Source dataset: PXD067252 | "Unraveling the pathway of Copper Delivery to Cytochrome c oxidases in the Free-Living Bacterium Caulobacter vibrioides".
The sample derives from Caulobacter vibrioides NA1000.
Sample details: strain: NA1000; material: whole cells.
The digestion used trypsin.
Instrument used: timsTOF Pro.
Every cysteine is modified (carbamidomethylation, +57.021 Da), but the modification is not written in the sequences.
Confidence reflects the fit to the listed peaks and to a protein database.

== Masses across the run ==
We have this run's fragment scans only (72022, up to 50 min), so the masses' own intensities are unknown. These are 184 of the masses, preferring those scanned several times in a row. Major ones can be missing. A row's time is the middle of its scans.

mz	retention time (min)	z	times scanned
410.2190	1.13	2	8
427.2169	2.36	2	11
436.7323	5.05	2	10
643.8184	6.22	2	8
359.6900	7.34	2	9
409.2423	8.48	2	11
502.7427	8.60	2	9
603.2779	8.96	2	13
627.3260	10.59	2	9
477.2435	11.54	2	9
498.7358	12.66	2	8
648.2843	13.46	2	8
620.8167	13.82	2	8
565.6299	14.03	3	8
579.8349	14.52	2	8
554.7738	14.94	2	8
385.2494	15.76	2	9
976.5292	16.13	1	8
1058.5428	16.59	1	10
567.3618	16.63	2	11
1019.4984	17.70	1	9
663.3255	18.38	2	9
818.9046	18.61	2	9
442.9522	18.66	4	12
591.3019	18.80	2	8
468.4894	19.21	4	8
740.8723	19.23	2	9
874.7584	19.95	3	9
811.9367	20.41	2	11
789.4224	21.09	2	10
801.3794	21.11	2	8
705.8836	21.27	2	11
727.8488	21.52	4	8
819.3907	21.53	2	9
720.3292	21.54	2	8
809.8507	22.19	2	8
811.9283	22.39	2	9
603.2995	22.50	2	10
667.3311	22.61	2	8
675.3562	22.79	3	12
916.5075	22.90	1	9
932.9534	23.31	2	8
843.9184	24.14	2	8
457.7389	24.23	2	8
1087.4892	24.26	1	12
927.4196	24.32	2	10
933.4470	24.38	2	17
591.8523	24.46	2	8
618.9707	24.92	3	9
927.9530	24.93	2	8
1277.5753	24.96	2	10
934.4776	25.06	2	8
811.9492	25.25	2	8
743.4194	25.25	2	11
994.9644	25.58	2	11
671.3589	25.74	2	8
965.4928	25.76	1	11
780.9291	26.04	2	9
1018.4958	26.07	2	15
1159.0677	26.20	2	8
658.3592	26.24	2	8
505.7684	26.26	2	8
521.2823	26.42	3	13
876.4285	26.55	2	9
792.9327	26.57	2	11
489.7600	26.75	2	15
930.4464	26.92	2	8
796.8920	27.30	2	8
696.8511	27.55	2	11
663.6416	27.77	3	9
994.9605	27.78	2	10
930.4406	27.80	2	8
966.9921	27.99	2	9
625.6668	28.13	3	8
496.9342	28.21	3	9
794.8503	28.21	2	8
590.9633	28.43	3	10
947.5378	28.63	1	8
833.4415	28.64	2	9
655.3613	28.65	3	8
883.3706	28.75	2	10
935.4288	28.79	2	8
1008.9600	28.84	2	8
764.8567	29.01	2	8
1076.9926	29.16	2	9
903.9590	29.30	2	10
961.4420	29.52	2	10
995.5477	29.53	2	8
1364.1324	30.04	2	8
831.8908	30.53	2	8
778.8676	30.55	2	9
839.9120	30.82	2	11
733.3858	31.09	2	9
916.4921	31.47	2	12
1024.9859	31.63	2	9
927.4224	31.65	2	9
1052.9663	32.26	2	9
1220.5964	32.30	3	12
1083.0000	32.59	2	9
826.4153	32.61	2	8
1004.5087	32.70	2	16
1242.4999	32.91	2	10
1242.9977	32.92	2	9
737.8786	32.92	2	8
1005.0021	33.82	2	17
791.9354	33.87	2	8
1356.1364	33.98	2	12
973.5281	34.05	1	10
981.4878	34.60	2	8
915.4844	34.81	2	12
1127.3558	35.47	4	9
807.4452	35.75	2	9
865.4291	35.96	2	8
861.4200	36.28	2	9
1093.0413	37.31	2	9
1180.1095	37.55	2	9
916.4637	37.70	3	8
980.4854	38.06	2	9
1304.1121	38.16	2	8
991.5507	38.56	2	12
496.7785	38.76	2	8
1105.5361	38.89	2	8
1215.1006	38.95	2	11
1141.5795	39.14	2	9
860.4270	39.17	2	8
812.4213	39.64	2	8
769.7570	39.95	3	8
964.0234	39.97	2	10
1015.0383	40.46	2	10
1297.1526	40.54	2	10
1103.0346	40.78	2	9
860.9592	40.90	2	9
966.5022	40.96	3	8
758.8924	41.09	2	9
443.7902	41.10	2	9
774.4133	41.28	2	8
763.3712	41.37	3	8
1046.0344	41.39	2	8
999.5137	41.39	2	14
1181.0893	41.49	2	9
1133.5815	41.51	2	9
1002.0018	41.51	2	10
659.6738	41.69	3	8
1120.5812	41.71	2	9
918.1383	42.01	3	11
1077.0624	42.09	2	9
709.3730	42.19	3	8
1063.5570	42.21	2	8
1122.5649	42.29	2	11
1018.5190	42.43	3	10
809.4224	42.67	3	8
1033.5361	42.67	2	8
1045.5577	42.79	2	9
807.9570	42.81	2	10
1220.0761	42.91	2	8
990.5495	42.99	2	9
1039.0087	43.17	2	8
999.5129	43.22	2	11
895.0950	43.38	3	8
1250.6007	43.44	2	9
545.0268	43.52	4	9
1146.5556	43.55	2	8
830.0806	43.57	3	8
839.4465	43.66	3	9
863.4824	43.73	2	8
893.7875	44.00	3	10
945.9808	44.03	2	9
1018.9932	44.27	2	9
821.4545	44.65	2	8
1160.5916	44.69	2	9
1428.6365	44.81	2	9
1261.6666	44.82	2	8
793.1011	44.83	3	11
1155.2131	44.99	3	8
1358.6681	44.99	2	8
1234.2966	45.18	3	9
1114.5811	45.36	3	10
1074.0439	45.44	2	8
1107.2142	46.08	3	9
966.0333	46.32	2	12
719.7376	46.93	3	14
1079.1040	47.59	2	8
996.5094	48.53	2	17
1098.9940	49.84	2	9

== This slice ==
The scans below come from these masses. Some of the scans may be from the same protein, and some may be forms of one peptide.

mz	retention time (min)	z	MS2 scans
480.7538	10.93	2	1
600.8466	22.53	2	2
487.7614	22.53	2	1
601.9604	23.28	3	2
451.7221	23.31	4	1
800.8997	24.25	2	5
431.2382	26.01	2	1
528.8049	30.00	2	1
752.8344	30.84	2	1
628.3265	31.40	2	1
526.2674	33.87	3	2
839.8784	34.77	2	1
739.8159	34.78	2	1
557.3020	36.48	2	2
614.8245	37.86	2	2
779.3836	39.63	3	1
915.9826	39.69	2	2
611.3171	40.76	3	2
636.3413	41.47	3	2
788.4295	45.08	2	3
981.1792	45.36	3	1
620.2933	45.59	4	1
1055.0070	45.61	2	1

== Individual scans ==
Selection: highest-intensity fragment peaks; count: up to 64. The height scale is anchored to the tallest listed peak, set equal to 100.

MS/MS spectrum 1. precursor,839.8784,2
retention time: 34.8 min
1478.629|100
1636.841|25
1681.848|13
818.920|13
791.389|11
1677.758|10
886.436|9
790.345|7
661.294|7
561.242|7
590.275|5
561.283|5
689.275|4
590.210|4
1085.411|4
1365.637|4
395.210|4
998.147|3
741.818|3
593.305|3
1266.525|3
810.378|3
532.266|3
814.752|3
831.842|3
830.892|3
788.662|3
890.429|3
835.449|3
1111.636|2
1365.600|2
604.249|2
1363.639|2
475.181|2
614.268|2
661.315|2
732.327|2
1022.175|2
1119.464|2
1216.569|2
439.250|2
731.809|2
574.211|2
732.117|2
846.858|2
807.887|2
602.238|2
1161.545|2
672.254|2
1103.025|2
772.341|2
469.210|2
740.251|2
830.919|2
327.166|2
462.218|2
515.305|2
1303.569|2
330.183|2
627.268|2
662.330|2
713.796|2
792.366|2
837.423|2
Peaks accounted for: 590.275 is y5, 661.315 is y6, 790.345 is y7, 1119.464 is y10, 1266.525 is y11, 1478.629 is y13, 772.341 is y7-H2O, 475.181 is internal PDFD, 689.275 is internal PDFDDV
Rank 1: SLPDFDDVEAEDQAK
Reliability: 90%
From: Ferritin-like domain protein (CCNA_01806, A0A0H3CAC8)

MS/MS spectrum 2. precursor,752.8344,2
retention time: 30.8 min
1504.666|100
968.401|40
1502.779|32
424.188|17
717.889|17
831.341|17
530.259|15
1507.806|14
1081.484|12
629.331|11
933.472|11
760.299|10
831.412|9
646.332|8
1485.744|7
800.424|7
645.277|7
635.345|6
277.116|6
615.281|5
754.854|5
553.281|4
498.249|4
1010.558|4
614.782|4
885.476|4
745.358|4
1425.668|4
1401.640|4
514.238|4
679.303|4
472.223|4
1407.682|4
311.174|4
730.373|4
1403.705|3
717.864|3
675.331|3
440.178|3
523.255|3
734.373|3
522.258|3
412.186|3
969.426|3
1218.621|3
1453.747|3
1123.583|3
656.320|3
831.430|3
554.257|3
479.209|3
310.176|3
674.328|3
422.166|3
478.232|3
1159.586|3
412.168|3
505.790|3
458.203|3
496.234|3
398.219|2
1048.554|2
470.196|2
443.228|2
Peaks accounted for: 514.238 is y4, 645.277 is y5, 760.299 is y6, 831.341 is y7, 968.401 is y8, 1081.484 is y9, 614.782 is y10²⁺, 679.303 is y11²⁺, 277.116 is b2, 424.188 is b3, 674.328 is b5, 745.358 is b6, 496.234 is y4-H2O, 656.320 is b5-H2O, 646.332 is a5, 1504.666 is p, 398.219 is internal FLH, 615.281 is y10²⁺ iso1
Rank 1: FEFLHADMHSDR
Reliability: 99%
From: Methyltransferase (CCNA_01978, A0A0H3C980)
Further peaks fit a co-eluting peptide: VGEGNLTTTVGYYK, 2+, precursor 751.38. Ions: 310.176 is y2, 530.259 is y4, 629.331 is y5, 730.373 is y6, 831.430 is y7

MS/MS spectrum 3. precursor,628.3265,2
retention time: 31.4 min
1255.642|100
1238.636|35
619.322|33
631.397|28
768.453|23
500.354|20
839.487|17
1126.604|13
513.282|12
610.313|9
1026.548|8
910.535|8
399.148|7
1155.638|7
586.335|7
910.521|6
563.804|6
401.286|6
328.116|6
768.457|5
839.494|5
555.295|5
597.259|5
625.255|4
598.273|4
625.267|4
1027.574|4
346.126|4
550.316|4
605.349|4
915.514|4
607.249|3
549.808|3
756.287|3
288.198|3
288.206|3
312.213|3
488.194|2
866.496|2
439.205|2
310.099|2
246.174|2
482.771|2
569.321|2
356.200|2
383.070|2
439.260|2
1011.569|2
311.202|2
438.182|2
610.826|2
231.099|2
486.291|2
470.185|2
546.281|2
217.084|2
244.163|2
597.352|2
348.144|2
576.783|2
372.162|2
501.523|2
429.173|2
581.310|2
Peaks accounted for: 288.206 is y2, 401.286 is y3, 500.354 is y4, 631.397 is y5, 768.457 is y6, 839.494 is y7, 910.535 is y8, 513.282 is y9²⁺, 1126.604 is y10, 563.804 is y10²⁺, 231.099 is b2, 346.126 is b3, 488.194 is b5, 625.255 is b6, 756.287 is b7, 555.295 is y10-NH3²⁺, 328.116 is b3-H2O, 399.148 is b4-H2O, 470.185 is b5-H2O, 607.249 is b6-H2O, 597.259 is a6, 619.322 is p-H2O²⁺, 1255.642 is p
Rank 1: ETDAAHMVLLR
Reliability: 99%
From: EamA domain-containing protein (CCNA_03784, A0A0H3CCJ2)

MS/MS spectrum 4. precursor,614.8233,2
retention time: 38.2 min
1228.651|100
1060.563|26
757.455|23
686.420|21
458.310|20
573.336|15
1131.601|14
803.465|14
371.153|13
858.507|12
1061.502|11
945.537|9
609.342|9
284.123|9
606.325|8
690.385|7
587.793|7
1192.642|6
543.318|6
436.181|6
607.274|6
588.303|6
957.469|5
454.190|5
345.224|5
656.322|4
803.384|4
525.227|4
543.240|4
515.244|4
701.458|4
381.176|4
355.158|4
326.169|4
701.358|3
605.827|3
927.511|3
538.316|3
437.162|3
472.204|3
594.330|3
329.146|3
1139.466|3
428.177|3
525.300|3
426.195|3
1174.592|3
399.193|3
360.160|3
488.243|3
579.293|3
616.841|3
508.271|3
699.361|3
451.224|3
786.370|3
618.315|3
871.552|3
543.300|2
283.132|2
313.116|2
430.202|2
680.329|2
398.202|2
Peaks accounted for: 345.224 is y3, 458.310 is y4, 573.336 is y5, 686.420 is y6, 757.455 is y7, 858.507 is y8, 945.537 is y9, 1060.563 is y10, 1131.601 is y11, 284.123 is b3, 371.153 is b4, 472.204 is b5, 543.240 is b6, 656.322 is b7, 454.190 is b5-H2O, 525.227 is b6-H2O, 515.244 is a6, 605.827 is p-H2O²⁺, 1228.651 is p
Rank 1: PADSTALDLAVR
Reliability: 90%
From: Uncharacterized protein (CCNA_03357, A0A0H3CD23)

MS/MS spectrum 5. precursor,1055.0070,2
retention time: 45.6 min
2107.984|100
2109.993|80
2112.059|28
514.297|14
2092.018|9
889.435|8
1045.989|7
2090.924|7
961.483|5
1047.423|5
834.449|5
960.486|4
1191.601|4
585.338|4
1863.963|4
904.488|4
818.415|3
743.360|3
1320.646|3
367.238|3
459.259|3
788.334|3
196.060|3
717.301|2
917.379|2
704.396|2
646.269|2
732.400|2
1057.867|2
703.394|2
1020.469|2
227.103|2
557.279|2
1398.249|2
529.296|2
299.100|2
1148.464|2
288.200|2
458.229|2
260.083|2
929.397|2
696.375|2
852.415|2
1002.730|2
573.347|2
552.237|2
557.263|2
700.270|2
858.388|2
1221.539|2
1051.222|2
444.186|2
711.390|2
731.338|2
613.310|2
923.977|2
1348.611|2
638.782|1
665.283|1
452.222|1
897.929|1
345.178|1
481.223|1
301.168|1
Peaks accounted for: 288.200 is y2, 514.297 is y4, 585.338 is y5, 732.400 is y6, 904.488 is y8, 458.229 is b5, 743.360 is b8, 858.388 is b9, 1045.989 is p-H2O²⁺
Rank 1: LADASGDIDAFEATFAPELR
Reliability: 90%
From: Ferritin-like domain protein (CCNA_01806, A0A0H3CAC8)

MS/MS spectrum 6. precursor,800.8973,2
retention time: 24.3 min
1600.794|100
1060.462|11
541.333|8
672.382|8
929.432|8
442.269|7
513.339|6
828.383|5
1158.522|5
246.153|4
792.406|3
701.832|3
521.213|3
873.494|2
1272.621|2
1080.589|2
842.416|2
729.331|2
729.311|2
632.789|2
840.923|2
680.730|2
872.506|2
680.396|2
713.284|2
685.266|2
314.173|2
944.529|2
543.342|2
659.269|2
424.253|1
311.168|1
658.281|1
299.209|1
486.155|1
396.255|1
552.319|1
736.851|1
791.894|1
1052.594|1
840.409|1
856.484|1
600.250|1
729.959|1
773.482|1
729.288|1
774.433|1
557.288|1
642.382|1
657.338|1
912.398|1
Peaks accounted for: 246.153 is y2, 521.213 is y4, 658.281 is y5, 729.311 is y6, 828.383 is y7, 929.432 is y8, 1060.462 is y9, 1272.621 is y11, 736.851 is y13²⁺, 442.269 is b4, 541.333 is b5, 672.382 is b6, 872.506 is b8, 1080.589 is b10, 912.398 is y8-NH3, 311.168 is b3-H2O, 424.253 is b4-H2O, 513.339 is a5, 1052.594 is a10, 791.894 is p-H2O²⁺, 1600.794 is p, 314.173 is internal AEL
Rank 1: KAELVMTVAHCDAR
Reliability: 99%
From: Secreted protein (CCNA_00391, A0A0H3C573)

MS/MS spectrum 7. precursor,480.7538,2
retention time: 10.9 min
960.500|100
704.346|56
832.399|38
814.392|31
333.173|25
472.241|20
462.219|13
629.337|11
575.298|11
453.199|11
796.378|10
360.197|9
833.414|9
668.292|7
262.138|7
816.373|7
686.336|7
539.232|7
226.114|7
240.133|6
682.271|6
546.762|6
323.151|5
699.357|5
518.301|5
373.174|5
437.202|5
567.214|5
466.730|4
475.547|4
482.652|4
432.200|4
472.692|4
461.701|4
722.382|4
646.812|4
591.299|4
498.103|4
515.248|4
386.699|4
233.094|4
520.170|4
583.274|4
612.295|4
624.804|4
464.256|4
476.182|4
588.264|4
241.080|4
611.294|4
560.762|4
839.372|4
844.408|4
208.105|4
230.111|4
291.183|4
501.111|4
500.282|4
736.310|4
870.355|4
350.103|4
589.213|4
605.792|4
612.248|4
Peaks accounted for: 262.138 is y2, 333.173 is y3, 462.219 is y4, 575.298 is y5, 704.346 is y6, 832.399 is y7, 699.357 is b6, 814.392 is b7, 686.336 is y6-H2O, 240.133 is b2-NH3, 611.294 is b5-NH3, 796.378 is b7-H2O, 472.241 is p-NH3²⁺, 960.500 is p
Rank 1: KQELEADK
Reliability: 99%
From: Zinc metalloprotease (CCNA_00921, A0A0H3C6T5)

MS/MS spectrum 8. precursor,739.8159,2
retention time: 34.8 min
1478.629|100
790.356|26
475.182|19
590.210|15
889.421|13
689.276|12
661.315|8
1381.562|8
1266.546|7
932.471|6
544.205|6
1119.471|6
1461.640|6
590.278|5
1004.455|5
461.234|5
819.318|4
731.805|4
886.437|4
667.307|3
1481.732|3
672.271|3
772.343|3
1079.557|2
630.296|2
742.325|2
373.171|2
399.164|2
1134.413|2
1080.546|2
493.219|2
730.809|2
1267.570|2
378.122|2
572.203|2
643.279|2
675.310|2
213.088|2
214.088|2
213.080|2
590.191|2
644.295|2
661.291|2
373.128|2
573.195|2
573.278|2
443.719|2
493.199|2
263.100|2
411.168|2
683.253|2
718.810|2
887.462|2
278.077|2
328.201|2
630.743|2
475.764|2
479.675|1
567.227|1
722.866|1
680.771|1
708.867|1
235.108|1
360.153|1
Against scan 1, this peptide measures about 200.12 Da lighter. Recurring here: that scan's y5, y6, y7, y10 and y11.
Peaks accounted for: 461.234 is y4, 590.278 is y5, 661.315 is y6, 790.356 is y7, 889.421 is y8, 1004.455 is y9, 1119.471 is y10, 1266.546 is y11, 1381.562 is y12, 213.088 is b2, 360.153 is b3, 475.182 is b4, 590.210 is b5, 689.276 is b6, 644.295 is y6-NH3, 772.343 is y7-H2O, 572.203 is b5-H2O, 730.809 is p-H2O²⁺, 1478.629 is p, 235.108 is internal DF-CO, 263.100 is internal DF
Rank 1: PDFDDVEAEDQAK
Reliability: 99%
From: Ferritin-like domain protein (CCNA_01806, A0A0H3CAC8)

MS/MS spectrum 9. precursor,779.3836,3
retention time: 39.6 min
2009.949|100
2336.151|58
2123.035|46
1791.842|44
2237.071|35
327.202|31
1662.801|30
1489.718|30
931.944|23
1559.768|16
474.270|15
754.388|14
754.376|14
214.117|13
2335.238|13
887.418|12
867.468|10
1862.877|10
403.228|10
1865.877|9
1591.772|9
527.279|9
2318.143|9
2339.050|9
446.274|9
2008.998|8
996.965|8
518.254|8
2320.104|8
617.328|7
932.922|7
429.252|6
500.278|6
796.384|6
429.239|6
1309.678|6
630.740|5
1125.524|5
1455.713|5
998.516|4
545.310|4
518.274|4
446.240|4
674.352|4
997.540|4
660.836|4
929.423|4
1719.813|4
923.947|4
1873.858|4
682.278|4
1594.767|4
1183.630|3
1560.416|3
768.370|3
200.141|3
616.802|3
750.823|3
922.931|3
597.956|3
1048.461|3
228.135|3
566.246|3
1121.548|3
Peaks accounted for: 403.228 is y3, 518.254 is y4, 617.328 is y5, 754.388 is y6, 867.468 is y7, 527.279 is y8²⁺, 1591.772 is y13, 796.384 is y13²⁺, 1662.801 is y14, 1791.842 is y15, 1862.877 is y16, 931.944 is y16²⁺, 2009.949 is y17, 2123.035 is y18, 2237.071 is y19, 214.117 is b2, 327.202 is b3, 474.270 is b4, 545.310 is b5, 674.352 is b6, 1719.813 is b15, 518.274 is y8-H2O²⁺, 887.418 is y15-H2O²⁺, 922.931 is y16-H2O²⁺, 996.965 is y17-NH3²⁺, 446.274 is a4, 2336.151 is p, 200.141 is internal NL-CO, 228.135 is internal NL, 446.240 is internal NLFA
Rank 1: VNLFAEATGDHQWIHVDVER
Reliability: 99%
From: Nodulation protein N (CCNA_00991, A0A0H3C8C7)

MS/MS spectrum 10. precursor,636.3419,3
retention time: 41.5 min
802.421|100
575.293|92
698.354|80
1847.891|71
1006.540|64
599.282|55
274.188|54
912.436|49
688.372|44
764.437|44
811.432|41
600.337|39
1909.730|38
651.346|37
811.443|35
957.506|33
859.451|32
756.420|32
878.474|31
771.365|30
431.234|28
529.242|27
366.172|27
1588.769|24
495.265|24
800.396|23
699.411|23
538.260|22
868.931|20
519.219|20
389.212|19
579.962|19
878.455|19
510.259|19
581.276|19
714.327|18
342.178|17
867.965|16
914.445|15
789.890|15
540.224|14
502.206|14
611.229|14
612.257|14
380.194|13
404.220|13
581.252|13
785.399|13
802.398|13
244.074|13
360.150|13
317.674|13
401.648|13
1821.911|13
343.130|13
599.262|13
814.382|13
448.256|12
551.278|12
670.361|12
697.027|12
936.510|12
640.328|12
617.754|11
Peaks accounted for: 274.188 is y2, 389.212 is y3, 575.293 is y4, 688.372 is y5, 802.421 is y6, 867.965 is y14²⁺, 538.260 is b5, 651.346 is b6, 764.437 is b7, 878.474 is b8, 1006.540 is b9, 670.361 is y5-H2O, 785.399 is y6-NH3, 859.451 is y14-NH3²⁺, 431.234 is b8-NH3²⁺, 495.265 is b9-NH3²⁺, 342.178 is internal NQV, 380.194 is internal EHL, 529.242 is internal NLWD
Rank 1: ATVEHLLNQVNLWDVR
Reliability: 99%
From: ABC transporter ATP-binding protein (CCNA_03681, A0A0H3CDR3)
Further peaks fit a co-eluting peptide: RPDETVIFSGHWDHLGVGLPDAK, 4+, precursor 637.32. Ions: 599.282 is b5, 600.337 is y6, 756.420 is y8, 811.432 is b7, 1847.891 is b16

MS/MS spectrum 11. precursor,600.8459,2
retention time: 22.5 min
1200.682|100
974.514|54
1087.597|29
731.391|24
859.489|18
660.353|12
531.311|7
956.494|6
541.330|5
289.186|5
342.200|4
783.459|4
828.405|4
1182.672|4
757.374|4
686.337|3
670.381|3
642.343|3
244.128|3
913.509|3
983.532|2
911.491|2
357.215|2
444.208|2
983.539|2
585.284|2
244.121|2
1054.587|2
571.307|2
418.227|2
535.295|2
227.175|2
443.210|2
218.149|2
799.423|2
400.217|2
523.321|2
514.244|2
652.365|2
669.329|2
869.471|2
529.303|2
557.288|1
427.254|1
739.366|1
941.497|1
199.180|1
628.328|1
Peaks accounted for: 218.149 is y2, 289.186 is y3, 418.227 is y4, 531.311 is y5, 660.353 is y6, 731.391 is y7, 859.489 is y8, 974.514 is y9, 1087.597 is y10, 227.175 is b2, 342.200 is b3, 541.330 is b5, 670.381 is b6, 783.459 is b7, 983.539 is b9, 400.217 is y4-H2O, 642.343 is y6-H2O, 956.494 is y9-H2O, 535.295 is y10-H2O²⁺, 523.321 is b5-H2O, 652.365 is b6-H2O, 199.180 is a2, 1200.682 is p, 244.128 is internal DK, 357.215 is internal IDK, 443.210 is internal AELE, 444.208 is internal DKAE
Rank 1: IIDKAELEAAK
Reliability: 99%
From: ABC transporter ATP-binding protein (CCNA_03681, A0A0H3CDR3)

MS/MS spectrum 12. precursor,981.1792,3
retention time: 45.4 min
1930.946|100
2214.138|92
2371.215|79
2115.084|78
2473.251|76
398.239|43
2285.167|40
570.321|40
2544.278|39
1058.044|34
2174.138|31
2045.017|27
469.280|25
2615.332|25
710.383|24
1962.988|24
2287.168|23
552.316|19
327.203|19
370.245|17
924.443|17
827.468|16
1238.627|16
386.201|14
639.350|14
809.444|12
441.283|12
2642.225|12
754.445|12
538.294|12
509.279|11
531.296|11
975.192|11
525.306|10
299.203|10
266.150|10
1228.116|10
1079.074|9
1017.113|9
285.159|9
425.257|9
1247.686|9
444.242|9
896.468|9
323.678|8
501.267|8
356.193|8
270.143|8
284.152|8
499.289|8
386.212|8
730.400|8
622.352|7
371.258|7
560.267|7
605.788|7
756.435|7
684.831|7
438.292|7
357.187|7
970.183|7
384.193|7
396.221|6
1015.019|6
Peaks accounted for: 531.296 is y4, 266.150 is y4²⁺, 1930.946 is y17, 2115.084 is y19, 1058.044 is y19²⁺, 2214.138 is y20, 2285.167 is y21, 2473.251 is y23, 2544.278 is y24, 2615.332 is y25, 327.203 is b4, 398.239 is b5, 469.280 is b6, 570.321 is b7, 827.468 is b10, 560.267 is y9-NH3²⁺, 1228.116 is y23-H2O²⁺, 552.316 is b7-H2O, 639.350 is b8-H2O, 710.383 is b9-H2O, 809.444 is b10-H2O, 370.245 is a5, 441.283 is a6, 975.192 is p-H2O³⁺, 357.187 is internal ERA
Rank 1: ALAAAATSAVALPLAVTEPSLFDDDERAR
Reliability: 90%
From: Uncharacterized protein (CCNA_03357, A0A0H3CD23)

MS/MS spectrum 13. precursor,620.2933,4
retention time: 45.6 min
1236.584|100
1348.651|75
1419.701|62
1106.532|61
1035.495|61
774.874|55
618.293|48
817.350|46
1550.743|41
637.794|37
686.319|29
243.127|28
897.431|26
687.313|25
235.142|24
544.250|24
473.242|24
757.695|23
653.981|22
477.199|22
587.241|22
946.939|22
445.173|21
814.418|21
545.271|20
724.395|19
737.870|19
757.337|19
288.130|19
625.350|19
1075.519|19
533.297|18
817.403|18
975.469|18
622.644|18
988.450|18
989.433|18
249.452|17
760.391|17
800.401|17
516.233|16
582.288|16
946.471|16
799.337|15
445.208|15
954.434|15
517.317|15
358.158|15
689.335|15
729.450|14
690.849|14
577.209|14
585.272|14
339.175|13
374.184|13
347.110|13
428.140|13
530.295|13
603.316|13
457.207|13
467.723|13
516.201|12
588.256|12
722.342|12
Peaks accounted for: 603.316 is y5, 467.723 is y8²⁺, 1035.495 is y9, 1106.532 is y10, 618.293 is y11²⁺, 1348.651 is y12, 1419.701 is y13, 774.874 is y14²⁺, 946.471 is y17²⁺, 1075.519 is y19²⁺, 587.241 is b5, 686.319 is b6, 817.350 is b7, 799.337 is b7-H2O, 445.173 is internal WEE, 445.208 is internal MLEA, 457.207 is internal QEAQ, 473.242 is internal EVML
Rank 1: AAWEEVMLEALEATGHHQEAQK
Reliability: 90%
From: Ferritin-like domain protein (CCNA_01806, A0A0H3CAC8)

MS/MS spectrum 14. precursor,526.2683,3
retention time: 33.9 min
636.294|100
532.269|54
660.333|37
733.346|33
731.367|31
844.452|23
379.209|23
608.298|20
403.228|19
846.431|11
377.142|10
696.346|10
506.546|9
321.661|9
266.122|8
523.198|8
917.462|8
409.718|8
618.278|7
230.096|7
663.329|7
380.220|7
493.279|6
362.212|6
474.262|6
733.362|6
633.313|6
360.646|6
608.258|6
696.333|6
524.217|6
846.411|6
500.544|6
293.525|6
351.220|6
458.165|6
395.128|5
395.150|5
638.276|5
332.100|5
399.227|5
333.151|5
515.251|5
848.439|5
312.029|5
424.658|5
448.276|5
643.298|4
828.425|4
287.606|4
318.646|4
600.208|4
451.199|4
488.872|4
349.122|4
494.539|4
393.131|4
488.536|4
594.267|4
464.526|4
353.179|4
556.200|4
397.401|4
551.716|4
Peaks accounted for: 403.228 is y3, 532.269 is y4, 660.333 is y5, 731.367 is y6, 844.452 is y7, 395.150 is b3, 523.198 is b5, 636.294 is b6, 318.646 is b6²⁺, 733.346 is b7, 846.431 is b8, 917.462 is b9, 515.251 is y4-NH3, 643.298 is y5-NH3, 321.661 is y5-H2O²⁺, 377.142 is b3-H2O, 618.278 is b6-H2O, 828.425 is b8-H2O, 230.096 is a2, 608.298 is a6, 379.209 is internal HAGL
Rank 1: CPHAGLPLAQELDR
Reliability: 99%
From: Rieske (2Fe-2S) domain protein (CCNA_02613, A0A0H3CA82)

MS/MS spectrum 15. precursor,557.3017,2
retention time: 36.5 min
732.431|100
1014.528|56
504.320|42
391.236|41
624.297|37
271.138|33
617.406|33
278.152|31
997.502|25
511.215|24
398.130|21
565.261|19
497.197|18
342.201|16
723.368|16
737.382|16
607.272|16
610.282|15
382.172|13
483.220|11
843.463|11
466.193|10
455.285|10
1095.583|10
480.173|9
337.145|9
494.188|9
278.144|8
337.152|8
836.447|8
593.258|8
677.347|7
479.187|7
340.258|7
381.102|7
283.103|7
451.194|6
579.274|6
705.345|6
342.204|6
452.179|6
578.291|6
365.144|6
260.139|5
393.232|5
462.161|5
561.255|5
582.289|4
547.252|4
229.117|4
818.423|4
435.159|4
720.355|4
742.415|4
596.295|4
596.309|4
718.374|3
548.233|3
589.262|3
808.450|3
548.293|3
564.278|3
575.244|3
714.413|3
Peaks accounted for: none
Rank 1: no reliable match

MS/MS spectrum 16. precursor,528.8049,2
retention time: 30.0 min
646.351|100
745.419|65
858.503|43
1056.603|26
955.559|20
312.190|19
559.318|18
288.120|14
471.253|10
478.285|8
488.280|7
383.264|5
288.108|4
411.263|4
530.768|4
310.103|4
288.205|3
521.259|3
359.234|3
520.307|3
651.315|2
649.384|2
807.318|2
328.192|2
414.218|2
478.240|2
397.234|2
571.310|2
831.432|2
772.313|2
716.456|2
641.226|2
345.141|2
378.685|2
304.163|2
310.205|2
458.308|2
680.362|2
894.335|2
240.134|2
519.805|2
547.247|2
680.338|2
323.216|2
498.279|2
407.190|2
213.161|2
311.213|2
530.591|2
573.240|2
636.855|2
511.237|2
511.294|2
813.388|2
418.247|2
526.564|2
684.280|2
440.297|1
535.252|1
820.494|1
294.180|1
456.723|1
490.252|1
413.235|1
Peaks accounted for: 359.234 is y3, 488.280 is y4, 559.318 is y5, 646.351 is y6, 745.419 is y7, 858.503 is y8, 955.559 is y9, 478.285 is y9²⁺, 312.190 is b3, 411.263 is b4, 471.253 is y4-NH3, 294.180 is b3-H2O, 680.362 is b7-H2O, 383.264 is a4, 519.805 is p-H2O²⁺, 1056.603 is p, 213.161 is internal LV, 288.120 is internal SAE
Rank 1: TPLVSAEIAR
Reliability: 99%
From: Ferritin-like domain protein (CCNA_01806, A0A0H3CAC8)

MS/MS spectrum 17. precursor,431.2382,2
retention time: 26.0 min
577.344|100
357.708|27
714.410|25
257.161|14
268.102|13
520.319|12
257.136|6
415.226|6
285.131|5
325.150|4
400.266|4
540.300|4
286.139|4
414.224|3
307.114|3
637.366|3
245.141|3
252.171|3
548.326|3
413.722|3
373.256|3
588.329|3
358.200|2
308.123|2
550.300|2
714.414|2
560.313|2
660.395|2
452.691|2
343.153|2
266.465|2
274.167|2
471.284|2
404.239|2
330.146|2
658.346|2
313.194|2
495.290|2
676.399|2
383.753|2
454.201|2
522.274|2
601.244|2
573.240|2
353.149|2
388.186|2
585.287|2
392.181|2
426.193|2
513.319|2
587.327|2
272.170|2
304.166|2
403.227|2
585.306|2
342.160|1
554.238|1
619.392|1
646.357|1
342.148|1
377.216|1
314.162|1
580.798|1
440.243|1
Peaks accounted for: 373.256 is y3, 520.319 is y4, 577.344 is y5, 714.410 is y6, 357.708 is y6²⁺, 285.131 is b2, 342.160 is b3, 257.161 is y2-NH3, 560.313 is y5-NH3, 257.136 is a2, 314.162 is a3, 304.166 is internal GFV
Rank 1: FHGFVVR
Reliability: 95%
From: Rieske (2Fe-2S) domain protein (CCNA_02613, A0A0H3CA82)

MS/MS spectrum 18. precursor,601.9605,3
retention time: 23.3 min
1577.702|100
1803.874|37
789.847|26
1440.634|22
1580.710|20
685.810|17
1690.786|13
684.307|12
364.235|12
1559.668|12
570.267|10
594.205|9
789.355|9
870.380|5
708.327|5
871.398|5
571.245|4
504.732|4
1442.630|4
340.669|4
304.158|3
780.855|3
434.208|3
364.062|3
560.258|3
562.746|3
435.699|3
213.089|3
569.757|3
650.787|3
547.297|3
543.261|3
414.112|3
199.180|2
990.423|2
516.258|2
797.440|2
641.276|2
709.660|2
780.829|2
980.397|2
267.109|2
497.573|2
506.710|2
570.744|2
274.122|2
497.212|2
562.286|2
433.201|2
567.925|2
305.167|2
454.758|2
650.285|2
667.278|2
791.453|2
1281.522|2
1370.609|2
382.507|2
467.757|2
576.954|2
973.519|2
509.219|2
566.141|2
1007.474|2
Peaks accounted for: 304.158 is y2, 433.201 is y3, 570.267 is y4, 684.307 is y5, 870.380 is y6, 435.699 is y6²⁺, 1440.634 is y11, 1577.702 is y12, 789.355 is y12²⁺, 1690.786 is y13, 364.235 is b3, 797.440 is b7, 467.757 is b8²⁺, 667.278 is y5-NH3, 990.423 is y7-NH3, 1281.522 is y9-NH3, 641.276 is y9-NH3²⁺, 1559.668 is y12-H2O, 780.829 is y12-NH3²⁺, 199.180 is a2, 1803.874 is p, 267.109 is internal HE
Rank 1: IIHAAQYHWNHEER
Reliability: 99%
From: Uncharacterized protein (CCNA_00425, A0A0H3C3P6)

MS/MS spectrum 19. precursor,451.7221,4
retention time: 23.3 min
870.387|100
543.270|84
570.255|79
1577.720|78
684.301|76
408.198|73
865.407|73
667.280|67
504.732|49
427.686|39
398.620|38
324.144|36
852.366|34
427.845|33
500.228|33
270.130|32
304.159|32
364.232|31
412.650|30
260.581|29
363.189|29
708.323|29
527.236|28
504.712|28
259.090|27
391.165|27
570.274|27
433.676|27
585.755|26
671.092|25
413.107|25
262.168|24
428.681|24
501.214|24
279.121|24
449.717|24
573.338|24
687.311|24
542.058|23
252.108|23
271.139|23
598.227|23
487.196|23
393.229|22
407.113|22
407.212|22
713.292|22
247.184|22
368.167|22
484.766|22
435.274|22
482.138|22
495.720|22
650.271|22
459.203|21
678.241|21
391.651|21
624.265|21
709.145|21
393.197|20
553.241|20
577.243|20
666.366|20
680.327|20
Same neutral mass as scan 18, at another charge and at about the same time. Shared peaks include that scan's b3, y2, y4, y5, y6 and y12.
Peaks accounted for: 304.159 is y2, 570.255 is y4, 684.301 is y5, 870.387 is y6, 585.755 is y8²⁺, 1577.720 is y12, 364.232 is b3, 435.274 is b4, 553.241 is y4-NH3, 667.280 is y5-NH3, 852.366 is y6-H2O, 495.720 is y7-NH3²⁺, 577.243 is y8-NH3²⁺, 271.139 is internal AAQ, 408.198 is internal HAAQ
Rank 1: IIHAAQYHWNHEER
Reliability: 99%
From: Uncharacterized protein (CCNA_00425, A0A0H3C3P6)

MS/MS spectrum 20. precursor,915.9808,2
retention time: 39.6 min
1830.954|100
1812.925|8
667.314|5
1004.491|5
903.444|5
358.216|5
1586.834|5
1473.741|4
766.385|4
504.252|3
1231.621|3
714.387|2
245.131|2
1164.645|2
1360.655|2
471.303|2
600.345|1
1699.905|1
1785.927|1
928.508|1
Peaks accounted for: 504.252 is y5, 667.314 is y6, 766.385 is y7, 903.444 is y8, 1004.491 is y9, 1231.621 is y11, 1360.655 is y12, 1473.741 is y13, 1586.834 is y14, 1699.905 is y15, 245.131 is b2, 358.216 is b3, 471.303 is b4, 600.345 is b5, 714.387 is b6, 928.508 is b8, 1164.645 is b10, 1830.954 is p
Rank 1: MLIIENLTHVYGNGTR
Reliability: 99%
From: ABC transporter ATP-binding protein (CCNA_03681, A0A0H3CDR3)

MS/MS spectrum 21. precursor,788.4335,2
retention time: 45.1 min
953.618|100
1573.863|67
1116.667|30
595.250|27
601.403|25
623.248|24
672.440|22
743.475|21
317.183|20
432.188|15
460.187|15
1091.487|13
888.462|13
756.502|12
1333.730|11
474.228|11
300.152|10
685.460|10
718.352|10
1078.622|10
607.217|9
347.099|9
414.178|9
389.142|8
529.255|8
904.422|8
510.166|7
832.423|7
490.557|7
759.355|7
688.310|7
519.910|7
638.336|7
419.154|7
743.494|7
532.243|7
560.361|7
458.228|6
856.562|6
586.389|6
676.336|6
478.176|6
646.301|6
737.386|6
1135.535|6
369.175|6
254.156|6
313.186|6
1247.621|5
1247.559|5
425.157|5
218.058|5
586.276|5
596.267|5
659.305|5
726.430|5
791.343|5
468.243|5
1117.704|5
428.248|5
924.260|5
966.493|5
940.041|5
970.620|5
Peaks accounted for: 601.403 is y5, 672.440 is y6, 743.475 is y7, 856.562 is y8, 953.618 is y9, 1116.667 is y10, 1333.730 is y12, 300.152 is b3, 460.187 is b4, 623.248 is b5, 904.422 is b8, 432.188 is a4, 595.250 is a5, 347.099 is internal EGC, 478.176 is internal GCYP, 510.166 is internal EGCY
Rank 1: LEGCYPLAASLLLR
Reliability: 99%
From: Ferritin-like domain protein (CCNA_01806, A0A0H3CAC8)

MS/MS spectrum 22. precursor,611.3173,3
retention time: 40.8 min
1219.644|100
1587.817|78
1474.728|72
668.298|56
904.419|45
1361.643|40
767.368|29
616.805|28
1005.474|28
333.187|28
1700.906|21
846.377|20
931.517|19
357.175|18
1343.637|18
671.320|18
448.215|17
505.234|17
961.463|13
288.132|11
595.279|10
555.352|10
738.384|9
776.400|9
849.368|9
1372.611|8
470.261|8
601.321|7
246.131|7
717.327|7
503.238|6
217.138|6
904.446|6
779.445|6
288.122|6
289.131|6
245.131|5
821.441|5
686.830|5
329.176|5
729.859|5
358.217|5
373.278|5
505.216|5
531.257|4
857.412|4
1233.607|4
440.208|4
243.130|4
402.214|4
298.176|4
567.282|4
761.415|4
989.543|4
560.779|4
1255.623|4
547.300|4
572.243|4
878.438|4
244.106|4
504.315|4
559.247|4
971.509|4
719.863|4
Against scan 20, the neutral mass is about 0.98 Da heavier. Shared peaks include scan 20's b2 and b3. Moved by the same mass: that scan's y5 to 505.234, y6 to 668.298, y7 to 767.368, y8 to 904.419, y9 to 1005.474.
Peaks accounted for: 333.187 is y3, 448.215 is y4, 505.234 is y5, 668.298 is y6, 767.368 is y7, 904.419 is y8, 1005.474 is y9, 503.238 is y9²⁺, 616.805 is y11²⁺, 1361.643 is y12, 1474.728 is y13, 1587.817 is y14, 1700.906 is y15, 245.131 is b2, 358.217 is b3, 1343.637 is y12-H2O, 217.138 is a2, 357.175 is internal IEN, 470.261 is internal IIEN
Rank 1: MLIIENLTHVYGN(+0.98)GTR
Reliability: 99%
From: ABC transporter ATP-binding protein (CCNA_03681, A0A0H3CDR3)

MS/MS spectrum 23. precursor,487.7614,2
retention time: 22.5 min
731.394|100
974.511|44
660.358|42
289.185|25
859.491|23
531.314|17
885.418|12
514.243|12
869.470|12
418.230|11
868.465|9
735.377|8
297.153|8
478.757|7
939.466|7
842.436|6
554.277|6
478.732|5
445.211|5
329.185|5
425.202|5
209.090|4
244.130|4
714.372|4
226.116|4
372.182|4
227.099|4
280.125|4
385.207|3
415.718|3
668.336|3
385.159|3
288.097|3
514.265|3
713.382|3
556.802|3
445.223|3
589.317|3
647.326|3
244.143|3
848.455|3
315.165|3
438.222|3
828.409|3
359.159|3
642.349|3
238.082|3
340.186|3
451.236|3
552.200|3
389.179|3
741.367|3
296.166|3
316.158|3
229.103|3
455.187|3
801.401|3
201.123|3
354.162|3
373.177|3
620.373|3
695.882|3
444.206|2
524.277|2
Compared with scan 11, this peptide measures about 226.17 Da lighter. Shared peaks include scan 11's y3, y4, y5, y6, y7 and y8. Moved by the same mass: that scan's b5 to 315.165 (b3 here), b6 to 444.206 (b4 here).
Peaks accounted for: 289.185 is y3, 418.230 is y4, 531.314 is y5, 660.358 is y6, 731.394 is y7, 859.491 is y8, 244.130 is b2, 315.165 is b3, 444.206 is b4, 828.409 is b8, 201.123 is y2-NH3, 642.349 is y6-H2O, 713.382 is y7-H2O, 714.372 is y7-NH3, 226.116 is b2-H2O, 297.153 is b3-H2O, 478.757 is p-H2O²⁺, 974.511 is p, 385.207 is internal LEAA
Rank 1: DKAELEAAK
Reliability: 99%
From: ABC transporter ATP-binding protein (CCNA_03681, A0A0H3CDR3)

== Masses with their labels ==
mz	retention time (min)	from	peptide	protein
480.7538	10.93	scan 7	KQELEADK	Zinc metalloprotease (A0A0H3C6T5)
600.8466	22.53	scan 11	IIDKAELEAAK	ABC transporter ATP-binding protein (A0A0H3CDR3)
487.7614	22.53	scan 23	DKAELEAAK	ABC transporter ATP-binding protein (A0A0H3CDR3)
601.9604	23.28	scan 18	IIHAAQYHWNHEER	Uncharacterized protein (A0A0H3C3P6)
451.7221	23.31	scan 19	IIHAAQYHWNHEER	Uncharacterized protein (A0A0H3C3P6)
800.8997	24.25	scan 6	KAELVMTVAHCDAR	Secreted protein (A0A0H3C573)
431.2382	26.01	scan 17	FHGFVVR	Rieske (2Fe-2S) domain protein (A0A0H3CA82)
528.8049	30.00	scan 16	TPLVSAEIAR	Ferritin-like domain protein (A0A0H3CAC8)
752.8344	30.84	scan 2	FEFLHADMHSDR	Methyltransferase (A0A0H3C980)
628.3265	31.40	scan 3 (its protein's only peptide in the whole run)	ETDAAHMVLLR	EamA domain-containing protein (A0A0H3CCJ2) (rests on one peptide)
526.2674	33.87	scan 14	CPHAGLPLAQELDR	Rieske (2Fe-2S) domain protein (A0A0H3CA82)
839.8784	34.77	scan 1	SLPDFDDVEAEDQAK	Ferritin-like domain protein (A0A0H3CAC8)
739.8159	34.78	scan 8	PDFDDVEAEDQAK	Ferritin-like domain protein (A0A0H3CAC8)
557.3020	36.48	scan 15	no label	-
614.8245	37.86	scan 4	PADSTALDLAVR	Uncharacterized protein (A0A0H3CD23)
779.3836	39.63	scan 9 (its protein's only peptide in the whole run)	VNLFAEATGDHQWIHVDVER	Nodulation protein N (A0A0H3C8C7) (rests on one peptide)
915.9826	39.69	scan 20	MLIIENLTHVYGNGTR	ABC transporter ATP-binding protein (A0A0H3CDR3)
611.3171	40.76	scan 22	MLIIENLTHVYGN(+0.98)GTR	ABC transporter ATP-binding protein (A0A0H3CDR3)
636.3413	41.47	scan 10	ATVEHLLNQVNLWDVR	ABC transporter ATP-binding protein (A0A0H3CDR3)
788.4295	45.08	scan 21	LEGCYPLAASLLLR	Ferritin-like domain protein (A0A0H3CAC8)
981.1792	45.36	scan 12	ALAAAATSAVALPLAVTEPSLFDDDERAR	Uncharacterized protein (A0A0H3CD23)
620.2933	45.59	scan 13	AAWEEVMLEALEATGHHQEAQK	Ferritin-like domain protein (A0A0H3CAC8)
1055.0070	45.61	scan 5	LADASGDIDAFEATFAPELR	Ferritin-like domain protein (A0A0H3CAC8)

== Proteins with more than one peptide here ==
- Scans 1, 5, 8, 13, 16 and 21: 6 peptides of Ferritin-like domain protein (CCNA_01806, A0A0H3CAC8). These scans cover residues 231-250, 252-261, 296-317, 338-352 and 403-416 of its 485 residues.
- Scans 4 and 12: 2 peptides of Uncharacterized protein (CCNA_03357, A0A0H3CD23). These scans cover residues 3-14 and 37-65 of its 127 residues.
- Scans 10, 11, 20, 22 and 23: 4 peptides of ABC transporter ATP-binding protein (CCNA_03681, A0A0H3CDR3). These scans cover residues 1-16, 112-127 and 231-241 of its 294 residues.
- Scans 14 and 17: 2 peptides of Rieske (2Fe-2S) domain protein (CCNA_02613, A0A0H3CA82). These scans cover residues 45-51 and 63-76 of its 126 residues.